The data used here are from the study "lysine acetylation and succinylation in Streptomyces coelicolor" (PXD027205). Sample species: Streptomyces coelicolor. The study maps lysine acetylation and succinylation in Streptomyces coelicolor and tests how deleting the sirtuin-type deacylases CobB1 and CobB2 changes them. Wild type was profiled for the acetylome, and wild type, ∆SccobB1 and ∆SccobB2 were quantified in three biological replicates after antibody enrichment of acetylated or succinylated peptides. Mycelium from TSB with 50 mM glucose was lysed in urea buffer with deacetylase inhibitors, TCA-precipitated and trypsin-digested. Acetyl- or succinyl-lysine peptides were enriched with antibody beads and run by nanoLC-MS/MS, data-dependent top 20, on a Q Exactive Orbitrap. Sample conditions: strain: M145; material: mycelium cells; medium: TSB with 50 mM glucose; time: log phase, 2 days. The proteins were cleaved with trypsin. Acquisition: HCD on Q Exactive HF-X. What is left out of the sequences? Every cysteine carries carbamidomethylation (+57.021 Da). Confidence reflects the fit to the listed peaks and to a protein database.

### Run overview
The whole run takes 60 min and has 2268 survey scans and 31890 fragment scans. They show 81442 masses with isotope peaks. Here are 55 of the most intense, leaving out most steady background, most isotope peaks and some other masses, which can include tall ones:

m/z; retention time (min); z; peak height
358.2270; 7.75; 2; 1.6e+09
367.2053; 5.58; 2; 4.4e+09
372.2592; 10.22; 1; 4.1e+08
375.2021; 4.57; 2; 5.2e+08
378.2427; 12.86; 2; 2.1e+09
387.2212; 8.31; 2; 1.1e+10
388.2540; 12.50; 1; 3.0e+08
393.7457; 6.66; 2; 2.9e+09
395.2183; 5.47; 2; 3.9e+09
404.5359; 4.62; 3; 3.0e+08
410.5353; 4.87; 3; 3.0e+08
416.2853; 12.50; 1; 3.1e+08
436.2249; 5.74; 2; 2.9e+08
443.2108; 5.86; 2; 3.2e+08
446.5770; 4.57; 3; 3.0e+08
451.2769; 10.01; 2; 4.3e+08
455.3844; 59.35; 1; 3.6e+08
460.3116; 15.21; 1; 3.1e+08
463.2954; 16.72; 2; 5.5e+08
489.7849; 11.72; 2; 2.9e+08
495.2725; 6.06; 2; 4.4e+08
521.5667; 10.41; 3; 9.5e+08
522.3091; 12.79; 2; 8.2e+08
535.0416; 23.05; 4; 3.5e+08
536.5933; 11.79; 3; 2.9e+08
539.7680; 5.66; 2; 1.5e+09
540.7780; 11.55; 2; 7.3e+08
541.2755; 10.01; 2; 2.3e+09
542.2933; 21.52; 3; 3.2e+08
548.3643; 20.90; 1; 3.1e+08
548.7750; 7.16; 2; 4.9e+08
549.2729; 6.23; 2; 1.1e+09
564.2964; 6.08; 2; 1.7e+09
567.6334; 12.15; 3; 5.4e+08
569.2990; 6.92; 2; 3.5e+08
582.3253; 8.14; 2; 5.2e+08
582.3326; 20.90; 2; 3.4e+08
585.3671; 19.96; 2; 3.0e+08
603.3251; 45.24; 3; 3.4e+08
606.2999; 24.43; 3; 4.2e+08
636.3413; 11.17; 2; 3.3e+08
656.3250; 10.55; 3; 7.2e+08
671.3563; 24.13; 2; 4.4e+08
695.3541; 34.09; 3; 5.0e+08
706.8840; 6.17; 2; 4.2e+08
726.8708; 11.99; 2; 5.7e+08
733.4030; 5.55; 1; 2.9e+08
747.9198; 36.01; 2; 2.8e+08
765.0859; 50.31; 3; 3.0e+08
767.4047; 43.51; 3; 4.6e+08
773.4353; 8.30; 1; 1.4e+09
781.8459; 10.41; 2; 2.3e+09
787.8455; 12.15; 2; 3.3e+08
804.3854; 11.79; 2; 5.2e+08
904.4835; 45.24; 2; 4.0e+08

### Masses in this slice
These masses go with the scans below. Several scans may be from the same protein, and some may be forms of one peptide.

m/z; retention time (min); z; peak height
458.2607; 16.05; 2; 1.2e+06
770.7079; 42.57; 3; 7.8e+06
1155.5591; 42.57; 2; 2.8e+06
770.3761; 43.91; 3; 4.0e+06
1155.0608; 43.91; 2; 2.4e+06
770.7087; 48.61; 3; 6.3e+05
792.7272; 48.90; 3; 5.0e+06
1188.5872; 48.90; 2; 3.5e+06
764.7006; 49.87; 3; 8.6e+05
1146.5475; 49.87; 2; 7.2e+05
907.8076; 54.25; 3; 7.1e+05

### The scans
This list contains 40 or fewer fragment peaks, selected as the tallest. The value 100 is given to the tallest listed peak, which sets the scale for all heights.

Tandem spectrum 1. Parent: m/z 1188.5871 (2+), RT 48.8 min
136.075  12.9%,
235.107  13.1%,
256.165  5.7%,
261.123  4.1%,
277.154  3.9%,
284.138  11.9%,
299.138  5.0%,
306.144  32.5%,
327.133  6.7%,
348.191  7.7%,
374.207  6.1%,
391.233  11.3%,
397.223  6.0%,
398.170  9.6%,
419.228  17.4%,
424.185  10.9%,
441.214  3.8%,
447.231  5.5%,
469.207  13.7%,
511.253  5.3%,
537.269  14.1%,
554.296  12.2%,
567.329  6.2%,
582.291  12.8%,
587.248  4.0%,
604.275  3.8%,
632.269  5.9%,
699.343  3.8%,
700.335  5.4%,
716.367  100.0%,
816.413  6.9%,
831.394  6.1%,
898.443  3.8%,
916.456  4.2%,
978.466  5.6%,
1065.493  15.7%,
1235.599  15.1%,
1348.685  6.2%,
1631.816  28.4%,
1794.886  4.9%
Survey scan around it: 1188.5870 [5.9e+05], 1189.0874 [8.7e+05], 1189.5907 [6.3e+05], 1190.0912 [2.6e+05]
Putative peptide: YAALYYPWIK(ac)SFDPATGQSR, probability 99%
Source protein: Phage tail sheath family protein (SCO4253, Q9L0N8)
Peak assignments: 136.075: Imm-Y, 235.107: b2, 256.165: int AAL, 261.123: int YP, 277.154: int LY, 284.138: int PW, 299.138: int YY-CO, 306.144: b3, 327.133: int YY, 348.191: int ALY, 391.233: a4, 397.223: int PWI, 419.228: b4, 424.185: int YYP, 447.231: y4, 511.253: int ALYY, 537.269: int LYYP, 554.296: a5, 567.329: int PWIK(ac), 582.291: b5, 699.343: y7-NH3, 716.367: y7, 816.413: y14^2, 831.394: y8, 978.466: y9, 1065.493: y10, 1235.599: y11, 1348.685: y12, 1631.816: y14, 1794.886: y15

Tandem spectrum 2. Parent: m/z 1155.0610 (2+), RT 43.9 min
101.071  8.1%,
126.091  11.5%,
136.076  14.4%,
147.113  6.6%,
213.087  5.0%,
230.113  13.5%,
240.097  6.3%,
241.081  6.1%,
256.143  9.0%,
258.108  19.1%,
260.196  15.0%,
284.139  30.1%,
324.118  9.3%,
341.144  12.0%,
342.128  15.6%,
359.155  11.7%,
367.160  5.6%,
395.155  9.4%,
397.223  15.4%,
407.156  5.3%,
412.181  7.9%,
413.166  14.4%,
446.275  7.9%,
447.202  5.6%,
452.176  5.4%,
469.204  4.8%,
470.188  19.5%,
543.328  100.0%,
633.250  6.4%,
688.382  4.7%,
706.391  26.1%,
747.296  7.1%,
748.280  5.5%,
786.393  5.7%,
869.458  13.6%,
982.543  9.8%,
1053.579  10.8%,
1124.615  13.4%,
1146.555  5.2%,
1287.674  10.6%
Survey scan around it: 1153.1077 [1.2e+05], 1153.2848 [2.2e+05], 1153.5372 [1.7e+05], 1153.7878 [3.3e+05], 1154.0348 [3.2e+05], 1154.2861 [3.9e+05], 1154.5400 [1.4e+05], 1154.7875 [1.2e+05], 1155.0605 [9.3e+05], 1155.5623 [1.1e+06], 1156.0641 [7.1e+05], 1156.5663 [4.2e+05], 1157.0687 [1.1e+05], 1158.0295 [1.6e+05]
Putative peptide: QETAGYDSK(ac)YAALYYPWIK, probability 99%
Source protein: Phage tail sheath family protein (SCO4253, Q9L0N8)
Peak assignments: 101.071: a1, 126.091: Imm-K(ac)-NH3, 136.076: Imm-Y, 147.113: y1, 230.113: a2, 240.097: b2-H2O, 241.081: b2-NH3, 256.143: int PW-CO, 258.108: b2, 260.196: y2, 284.139: int PW, 341.144: b3-H2O, 342.128: b3-NH3, 359.155: b3, 397.223: int PWI, 407.156: int AGYD, 412.181: b4-H2O, 413.166: b4-NH3, 446.275: y3, 447.202: int YPW, 469.204: b5-H2O, 470.188: b5-NH3, 543.328: y4, 633.250: b6-NH3, 706.391: y5, 747.296: b7-H2O, 748.280: b7-NH3, 869.458: y6, 982.543: y7, 1053.579: y8, 1124.615: y9, 1146.555: precursor-NH3^2, 1287.674: y10

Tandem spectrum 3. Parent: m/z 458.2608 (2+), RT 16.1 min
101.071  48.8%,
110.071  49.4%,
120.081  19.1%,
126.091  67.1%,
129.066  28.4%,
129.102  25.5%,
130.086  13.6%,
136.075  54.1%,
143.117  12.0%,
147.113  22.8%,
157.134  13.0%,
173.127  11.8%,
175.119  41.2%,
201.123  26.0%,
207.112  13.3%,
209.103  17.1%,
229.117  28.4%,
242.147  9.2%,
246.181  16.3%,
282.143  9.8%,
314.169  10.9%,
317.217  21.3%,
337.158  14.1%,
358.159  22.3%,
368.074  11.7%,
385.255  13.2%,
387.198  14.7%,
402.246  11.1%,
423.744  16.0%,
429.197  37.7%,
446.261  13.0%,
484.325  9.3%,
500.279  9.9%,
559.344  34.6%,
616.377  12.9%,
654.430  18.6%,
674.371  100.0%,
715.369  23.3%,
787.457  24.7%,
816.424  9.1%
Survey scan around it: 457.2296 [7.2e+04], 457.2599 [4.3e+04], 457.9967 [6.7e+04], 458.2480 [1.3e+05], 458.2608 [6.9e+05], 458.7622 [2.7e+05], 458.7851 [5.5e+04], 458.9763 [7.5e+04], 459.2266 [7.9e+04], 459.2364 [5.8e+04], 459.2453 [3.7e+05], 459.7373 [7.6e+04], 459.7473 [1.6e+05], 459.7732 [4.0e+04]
Putative peptide: GAIDLEAVK, probability 99%
Source protein: Phage tail sheath family protein (SCO4253, Q9L0N8)
Peak assignments: 101.071: a2, 129.066: b2, 129.102: y1-H2O, 130.086: y1-NH3, 147.113: y1, 242.147: b3, 246.181: y2, 314.169: int LEA, 317.217: y3, 358.159: int DLE, 429.197: int DLEA, 446.261: y4, 559.344: y5, 674.371: y6, 787.457: y7

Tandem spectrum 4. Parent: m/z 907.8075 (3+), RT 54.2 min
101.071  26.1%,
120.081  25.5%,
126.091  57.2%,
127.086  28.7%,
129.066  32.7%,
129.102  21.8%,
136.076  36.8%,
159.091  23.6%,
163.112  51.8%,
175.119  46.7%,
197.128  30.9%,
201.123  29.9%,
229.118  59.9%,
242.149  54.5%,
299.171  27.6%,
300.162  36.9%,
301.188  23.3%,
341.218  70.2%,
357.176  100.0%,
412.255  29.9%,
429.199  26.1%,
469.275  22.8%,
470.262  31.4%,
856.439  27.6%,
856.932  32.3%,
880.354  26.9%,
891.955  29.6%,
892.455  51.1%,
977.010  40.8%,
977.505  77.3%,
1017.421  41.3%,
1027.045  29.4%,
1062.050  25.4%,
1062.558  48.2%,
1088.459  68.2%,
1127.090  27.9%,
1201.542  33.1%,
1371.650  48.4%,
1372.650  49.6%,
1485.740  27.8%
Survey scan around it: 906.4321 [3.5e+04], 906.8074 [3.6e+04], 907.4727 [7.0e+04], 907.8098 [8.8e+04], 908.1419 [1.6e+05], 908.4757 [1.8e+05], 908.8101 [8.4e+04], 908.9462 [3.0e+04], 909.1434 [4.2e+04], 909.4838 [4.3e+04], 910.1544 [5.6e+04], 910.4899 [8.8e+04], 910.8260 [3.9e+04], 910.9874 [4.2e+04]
Putative peptide: GAIDLEAVK(ac)AVQLGLIAHCELMGDR, probability 99%
Source protein: Phage tail sheath family protein (SCO4253, Q9L0N8)
Peak assignments: 101.071: a2, 126.091: Imm-K(ac)-NH3, 129.066: b2, 175.119: y1, 201.123: int ID-CO, 229.118: int ID, 242.149: b3, 299.171: int AVQ, 341.218: int AVK(ac), 357.176: b4, 412.255: int AVK(ac)A, 429.199: int DLEA, 469.275: int K(ac)AVQ, 470.262: b5, 856.439: y15^2, 880.354: y7, 891.955: y16^2, 892.455: y16^2+i, 977.010: y17^2, 977.505: y17^2+i, 1017.421: y8, 1062.050: y19^2, 1062.558: y19^2+i, 1088.459: y9, 1201.542: y10, 1371.650: y12, 1372.650: y12+i

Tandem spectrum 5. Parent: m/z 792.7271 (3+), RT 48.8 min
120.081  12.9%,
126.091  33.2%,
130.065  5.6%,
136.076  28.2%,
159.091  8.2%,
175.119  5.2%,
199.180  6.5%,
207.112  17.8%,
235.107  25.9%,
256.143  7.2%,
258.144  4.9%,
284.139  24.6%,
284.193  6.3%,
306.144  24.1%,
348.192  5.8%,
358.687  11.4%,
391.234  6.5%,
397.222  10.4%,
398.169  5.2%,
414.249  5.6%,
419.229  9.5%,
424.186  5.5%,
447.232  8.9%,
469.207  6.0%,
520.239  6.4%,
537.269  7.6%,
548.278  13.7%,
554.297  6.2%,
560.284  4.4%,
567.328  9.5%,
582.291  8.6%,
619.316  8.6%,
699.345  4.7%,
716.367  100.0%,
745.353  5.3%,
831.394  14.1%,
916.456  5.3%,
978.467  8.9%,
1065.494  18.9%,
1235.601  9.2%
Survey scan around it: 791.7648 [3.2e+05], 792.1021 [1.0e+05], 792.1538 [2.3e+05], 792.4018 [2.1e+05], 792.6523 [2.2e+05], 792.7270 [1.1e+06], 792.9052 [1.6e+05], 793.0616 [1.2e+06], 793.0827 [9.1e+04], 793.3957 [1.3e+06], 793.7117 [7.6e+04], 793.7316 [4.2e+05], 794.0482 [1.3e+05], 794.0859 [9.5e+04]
The same neutral mass as scan 1, in a different charge state and at about the same time. Shared peaks include scan 1's b4, b5, y4, y7, y8, y9, y10 and y11.
Putative peptide: YAALYYPWIK(ac)SFDPATGQSR, probability 99%
Source protein: Phage tail sheath family protein (SCO4253, Q9L0N8)
Peak assignments: 120.081: Imm-F, 126.091: Imm-K(ac)-NH3, 136.076: Imm-Y, 159.091: Imm-W, 175.119: y1, 207.112: a2, 235.107: b2, 256.143: int PW-CO, 258.144: int K(ac)S, 284.139: int PW, 306.144: b3, 348.192: int ALY, 358.687: y7^2, 391.234: a4, 397.222: int PWI, 419.229: b4, 424.186: int YYP, 447.232: y4, 520.239: int K(ac)SFD, 537.269: int LYYP, 548.278: y5, 554.297: a5, 560.284: int YPWI, 567.328: int PWIK(ac), 582.291: b5, 619.316: y6, 699.345: y7-NH3, 716.367: y7, 745.353: b6, 831.394: y8, 978.467: y9, 1065.494: y10, 1235.601: y11

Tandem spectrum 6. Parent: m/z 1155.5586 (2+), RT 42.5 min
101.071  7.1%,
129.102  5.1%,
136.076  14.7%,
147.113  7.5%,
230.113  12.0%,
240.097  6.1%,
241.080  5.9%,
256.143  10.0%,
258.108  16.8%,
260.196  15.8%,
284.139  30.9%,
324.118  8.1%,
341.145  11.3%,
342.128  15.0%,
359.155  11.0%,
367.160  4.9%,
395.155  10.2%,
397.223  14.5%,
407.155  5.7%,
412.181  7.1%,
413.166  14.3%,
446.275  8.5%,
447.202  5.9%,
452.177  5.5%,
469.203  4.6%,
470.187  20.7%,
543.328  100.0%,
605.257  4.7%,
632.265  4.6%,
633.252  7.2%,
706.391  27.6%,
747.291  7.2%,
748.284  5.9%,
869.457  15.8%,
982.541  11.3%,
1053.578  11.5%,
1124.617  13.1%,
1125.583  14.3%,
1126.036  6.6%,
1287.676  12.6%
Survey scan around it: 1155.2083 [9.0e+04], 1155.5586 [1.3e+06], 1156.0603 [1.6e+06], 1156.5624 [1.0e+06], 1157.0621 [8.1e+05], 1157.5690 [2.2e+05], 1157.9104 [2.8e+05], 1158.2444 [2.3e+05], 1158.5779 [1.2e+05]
Relative to scan 2, the neutral mass is about 1.00 Da heavier. Shared peaks include that scan's y3, y4, y5, y6, y7, y8, y9 and y10.
Putative peptide: QETAGYDSK(carb)YAALYYPWIK, probability 90%
Source protein: Phage tail sheath family protein (SCO4253, Q9L0N8)
Peak assignments: 101.071: a1, 129.102: y1-H2O, 136.076: Imm-Y, 147.113: y1, 230.113: a2, 240.097: b2-H2O, 241.080: b2-NH3, 256.143: int PW-CO, 258.108: b2, 260.196: y2, 284.139: int PW, 341.145: b3-H2O, 342.128: b3-NH3, 359.155: b3, 397.223: int PWI, 407.155: int AGYD, 412.181: b4-H2O, 413.166: b4-NH3, 446.275: y3, 447.202: int YPW, 469.203: b5-H2O, 470.187: b5-NH3, 543.328: y4, 632.265: b6-H2O, 633.252: b6-NH3, 706.391: y5, 747.291: b7-H2O, 748.284: b7-NH3, 869.457: y6, 982.541: y7, 1053.578: y8, 1124.617: y9, 1287.676: y10

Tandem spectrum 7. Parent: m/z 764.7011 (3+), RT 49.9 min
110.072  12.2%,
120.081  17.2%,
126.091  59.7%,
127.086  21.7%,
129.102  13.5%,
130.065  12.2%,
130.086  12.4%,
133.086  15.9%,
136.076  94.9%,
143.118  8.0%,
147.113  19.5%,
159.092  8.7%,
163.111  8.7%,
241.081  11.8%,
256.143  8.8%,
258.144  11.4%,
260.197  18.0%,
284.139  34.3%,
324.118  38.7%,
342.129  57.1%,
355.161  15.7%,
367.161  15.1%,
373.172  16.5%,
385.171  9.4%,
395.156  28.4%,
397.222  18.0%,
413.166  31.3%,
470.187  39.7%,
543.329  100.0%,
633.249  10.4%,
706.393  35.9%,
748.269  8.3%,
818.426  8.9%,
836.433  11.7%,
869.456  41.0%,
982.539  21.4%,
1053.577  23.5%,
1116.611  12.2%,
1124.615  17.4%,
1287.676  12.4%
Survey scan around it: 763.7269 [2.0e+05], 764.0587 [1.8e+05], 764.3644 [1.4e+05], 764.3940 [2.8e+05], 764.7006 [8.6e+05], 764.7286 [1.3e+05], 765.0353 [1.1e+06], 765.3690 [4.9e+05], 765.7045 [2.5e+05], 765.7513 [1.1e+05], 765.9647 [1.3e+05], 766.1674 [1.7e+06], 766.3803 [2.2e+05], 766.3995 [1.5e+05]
Against scan 2, the neutral mass is about 17.03 Da lighter. Recurring here: scan 2's y2, y4, y5, y6, y7, y8, y9 and y10. Moved by the same mass: that scan's b2 to 241.081, b3 to 342.129.
Putative peptide: (pyro)-QETAGYDSK(ac)YAALYYPWIK, probability 99%
Source protein: Phage tail sheath family protein (SCO4253, Q9L0N8)
Peak assignments: 126.091: Imm-K(ac)-NH3, 129.102: y1-H2O, 130.086: y1-NH3, 136.076: Imm-Y, 143.118: Imm-K(ac), 147.113: y1, 159.092: Imm-W, 241.081: b2, 256.143: int PW-CO, 258.144: int SK(ac), 260.197: y2, 284.139: int PW, 324.118: b3-H2O, 342.129: b3, 355.161: int DSK(ac)-H2O, 373.172: int DSK(ac), 385.171: a4, 395.156: b4-H2O, 397.222: int PWI, 413.166: b4, 470.187: b5, 543.329: y4, 633.249: b6, 706.393: y5, 869.456: y6, 982.539: y7, 1053.577: y8, 1124.615: y9, 1287.676: y10

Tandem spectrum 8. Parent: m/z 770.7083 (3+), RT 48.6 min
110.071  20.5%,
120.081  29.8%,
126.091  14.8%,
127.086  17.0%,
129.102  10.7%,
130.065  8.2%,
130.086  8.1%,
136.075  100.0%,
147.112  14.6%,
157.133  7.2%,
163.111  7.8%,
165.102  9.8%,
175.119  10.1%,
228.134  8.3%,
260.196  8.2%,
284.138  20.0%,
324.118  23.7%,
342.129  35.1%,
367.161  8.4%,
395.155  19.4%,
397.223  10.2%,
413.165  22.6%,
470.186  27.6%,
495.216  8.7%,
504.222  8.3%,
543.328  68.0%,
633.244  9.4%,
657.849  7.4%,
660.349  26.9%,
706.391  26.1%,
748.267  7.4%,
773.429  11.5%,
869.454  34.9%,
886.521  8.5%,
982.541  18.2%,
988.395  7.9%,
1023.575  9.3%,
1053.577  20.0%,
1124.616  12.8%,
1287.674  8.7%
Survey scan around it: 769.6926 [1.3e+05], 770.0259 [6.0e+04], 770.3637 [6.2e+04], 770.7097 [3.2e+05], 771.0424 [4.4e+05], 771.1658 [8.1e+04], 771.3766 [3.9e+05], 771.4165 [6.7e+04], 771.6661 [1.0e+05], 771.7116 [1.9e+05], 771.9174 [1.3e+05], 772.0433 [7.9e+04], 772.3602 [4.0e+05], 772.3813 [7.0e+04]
Putative peptide: QETAGYDSK(ac)YAALYYPWIK via the M+1 peak, probability 95%
Source protein: Phage tail sheath family protein (SCO4253, Q9L0N8)
Peak assignments: 126.091: Imm-K(ac)-NH3, 129.102: y1-H2O, 130.086: y1-NH3, 136.075: Imm-Y, 147.112: y1, 260.196: y2, 284.138: int PW, 342.129: b3-NH3, 397.223: int PWI, 413.165: b4-NH3, 470.186: b5-NH3, 543.328: y4, 633.244: b6-NH3, 706.391: y5, 869.454: y6, 982.541: y7, 1053.577: y8, 1124.616: y9, 1287.674: y10

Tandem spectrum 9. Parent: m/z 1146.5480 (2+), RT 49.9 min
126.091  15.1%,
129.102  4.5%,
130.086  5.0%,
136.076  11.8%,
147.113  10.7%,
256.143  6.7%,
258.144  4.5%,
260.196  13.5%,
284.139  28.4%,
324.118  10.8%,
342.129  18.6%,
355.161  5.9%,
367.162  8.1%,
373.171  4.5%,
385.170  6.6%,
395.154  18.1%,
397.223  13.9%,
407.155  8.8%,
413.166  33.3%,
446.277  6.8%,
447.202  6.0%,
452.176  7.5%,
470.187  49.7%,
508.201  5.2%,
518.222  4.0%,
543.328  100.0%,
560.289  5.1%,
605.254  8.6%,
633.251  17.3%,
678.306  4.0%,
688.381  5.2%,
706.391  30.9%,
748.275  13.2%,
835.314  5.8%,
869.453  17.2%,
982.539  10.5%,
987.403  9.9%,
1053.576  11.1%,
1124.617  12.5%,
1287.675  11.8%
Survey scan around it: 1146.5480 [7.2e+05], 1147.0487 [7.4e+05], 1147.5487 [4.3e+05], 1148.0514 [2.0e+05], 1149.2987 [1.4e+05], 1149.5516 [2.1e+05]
The same neutral mass as scan 7, at another charge and at about the same time. Recurring here: that scan's y2, y4, y5, y6, y7, y8, y9 and y10.
Putative peptide: (pyro)-QETAGYDSK(ac)YAALYYPWIK, probability 99%
Source protein: Phage tail sheath family protein (SCO4253, Q9L0N8)
Peak assignments: 126.091: Imm-K(ac)-NH3, 129.102: y1-H2O, 130.086: y1-NH3, 136.076: Imm-Y, 147.113: y1, 256.143: int PW-CO, 258.144: int SK(ac), 260.196: y2, 284.139: int PW, 324.118: b3-H2O, 342.129: b3, 355.161: int DSK(ac)-H2O, 373.171: int DSK(ac), 385.170: a4, 395.154: b4-H2O, 397.223: int PWI, 407.155: int AGYD, 413.166: b4, 446.277: y3, 447.202: int YPW, 452.176: b5-H2O, 470.187: b5, 543.328: y4, 560.289: int YPWI, 605.254: a6, 633.251: b6, 706.391: y5, 748.275: b7, 835.314: b8, 869.453: y6, 982.539: y7, 987.403: b9-H2O, 1053.576: y8, 1124.617: y9, 1287.675: y10

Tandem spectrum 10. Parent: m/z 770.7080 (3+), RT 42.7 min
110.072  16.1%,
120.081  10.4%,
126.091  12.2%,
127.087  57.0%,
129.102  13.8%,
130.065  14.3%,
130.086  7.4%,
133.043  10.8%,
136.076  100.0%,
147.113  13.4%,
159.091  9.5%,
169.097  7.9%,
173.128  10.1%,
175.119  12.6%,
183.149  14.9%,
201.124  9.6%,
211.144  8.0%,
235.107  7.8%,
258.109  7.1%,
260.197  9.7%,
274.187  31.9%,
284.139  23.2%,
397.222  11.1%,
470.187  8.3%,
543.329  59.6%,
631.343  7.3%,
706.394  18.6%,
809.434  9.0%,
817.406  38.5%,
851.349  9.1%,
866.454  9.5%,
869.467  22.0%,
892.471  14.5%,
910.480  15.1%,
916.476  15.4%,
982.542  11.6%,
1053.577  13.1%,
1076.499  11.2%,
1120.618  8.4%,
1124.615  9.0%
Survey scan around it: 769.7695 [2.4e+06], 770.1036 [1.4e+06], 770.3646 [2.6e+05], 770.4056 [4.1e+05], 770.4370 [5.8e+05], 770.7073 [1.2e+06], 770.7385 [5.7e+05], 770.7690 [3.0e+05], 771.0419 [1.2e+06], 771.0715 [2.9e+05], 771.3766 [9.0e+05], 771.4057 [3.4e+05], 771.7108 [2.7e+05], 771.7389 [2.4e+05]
The same neutral mass as scan 6, at another charge and at about the same time. The peaks in common include scan 6's b2, y1, y2, y4, y5, y7, y8 and y9.
Putative peptide: QETAGYDSK(carb)YAALYYPWIK, probability 85%
Source protein: Phage tail sheath family protein (SCO4253, Q9L0N8)
Peak assignments: 129.102: y1-H2O, 130.086: y1-NH3, 136.076: Imm-Y, 147.113: y1, 159.091: Imm-W, 235.107: int YA, 258.109: b2, 260.197: y2, 284.139: int PW, 397.222: int PWI, 470.187: b5-NH3, 543.329: y4, 706.394: y5, 982.542: y7, 1053.577: y8, 1124.615: y9

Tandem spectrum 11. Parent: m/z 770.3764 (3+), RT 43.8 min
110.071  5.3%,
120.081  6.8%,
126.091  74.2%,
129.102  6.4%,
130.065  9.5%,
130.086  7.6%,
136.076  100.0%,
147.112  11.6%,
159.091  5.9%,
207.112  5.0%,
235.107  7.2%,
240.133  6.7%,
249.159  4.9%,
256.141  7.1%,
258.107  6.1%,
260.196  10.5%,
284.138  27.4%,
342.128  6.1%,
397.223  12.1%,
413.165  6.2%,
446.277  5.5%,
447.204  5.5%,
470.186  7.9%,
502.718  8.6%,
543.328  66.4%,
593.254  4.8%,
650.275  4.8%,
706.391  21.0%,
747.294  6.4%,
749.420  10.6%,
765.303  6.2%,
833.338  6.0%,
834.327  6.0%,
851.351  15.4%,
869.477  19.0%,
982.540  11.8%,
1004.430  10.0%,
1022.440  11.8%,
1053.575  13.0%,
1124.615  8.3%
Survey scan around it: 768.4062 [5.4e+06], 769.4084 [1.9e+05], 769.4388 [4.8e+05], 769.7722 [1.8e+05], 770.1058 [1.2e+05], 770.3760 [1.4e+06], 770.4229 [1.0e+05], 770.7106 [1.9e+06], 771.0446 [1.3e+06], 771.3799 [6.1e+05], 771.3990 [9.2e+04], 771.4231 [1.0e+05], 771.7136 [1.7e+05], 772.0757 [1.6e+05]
The same neutral mass as scan 2, in a different charge state and at about the same time. Recurring here: scan 2's y1, y2, y3, y4, y5, y7, y8 and y9.
Putative peptide: QETAGYDSK(ac)YAALYYPWIK, probability 99%
Source protein: Phage tail sheath family protein (SCO4253, Q9L0N8)
Peak assignments: 126.091: Imm-K(ac)-NH3, 129.102: y1-H2O, 130.086: y1-NH3, 136.076: Imm-Y, 147.112: y1, 159.091: Imm-W, 207.112: int YA-CO, 235.107: int YA, 256.141: int PW-CO, 258.107: b2, 260.196: y2, 284.138: int PW, 342.128: b3-NH3, 397.223: int PWI, 413.165: b4-NH3, 446.277: y3, 447.204: int YPW, 470.186: b5-NH3, 502.718: b9-H2O^2, 543.328: y4, 593.254: b10^2, 650.275: b6, 706.391: y5, 747.294: b7-H2O, 765.303: b7, 834.327: b8-H2O, 982.540: y7, 1004.430: b9-H2O, 1022.440: b9, 1053.575: y8, 1124.615: y9

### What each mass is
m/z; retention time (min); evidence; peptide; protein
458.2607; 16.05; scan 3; GAIDLEAVK; Phage tail sheath family protein (Q9L0N8)
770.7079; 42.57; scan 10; QETAGYDSK(carb)YAALYYPWIK; Phage tail sheath family protein (Q9L0N8)
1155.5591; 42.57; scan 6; QETAGYDSK(carb)YAALYYPWIK; Phage tail sheath family protein (Q9L0N8)
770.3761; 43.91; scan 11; QETAGYDSK(ac)YAALYYPWIK; Phage tail sheath family protein (Q9L0N8)
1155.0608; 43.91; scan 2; QETAGYDSK(ac)YAALYYPWIK; Phage tail sheath family protein (Q9L0N8)
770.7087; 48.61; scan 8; QETAGYDSK(ac)YAALYYPWIK via the M+1 peak; Phage tail sheath family protein (Q9L0N8)
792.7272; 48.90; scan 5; YAALYYPWIK(ac)SFDPATGQSR; Phage tail sheath family protein (Q9L0N8)
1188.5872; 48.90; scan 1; YAALYYPWIK(ac)SFDPATGQSR; Phage tail sheath family protein (Q9L0N8)
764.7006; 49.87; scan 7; (pyro)-QETAGYDSK(ac)YAALYYPWIK; Phage tail sheath family protein (Q9L0N8)
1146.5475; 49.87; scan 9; (pyro)-QETAGYDSK(ac)YAALYYPWIK; Phage tail sheath family protein (Q9L0N8)
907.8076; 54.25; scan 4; GAIDLEAVK(ac)AVQLGLIAHCELMGDR; Phage tail sheath family protein (Q9L0N8)

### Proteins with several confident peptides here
- Scans 1, 2, 3, 4, 5, 6, 7, 8, 9, 10 and 11: 4 peptides of Phage tail sheath family protein (SCO4253, Q9L0N8). These scans cover residues 272-296 and 316-344 of its 534 residues.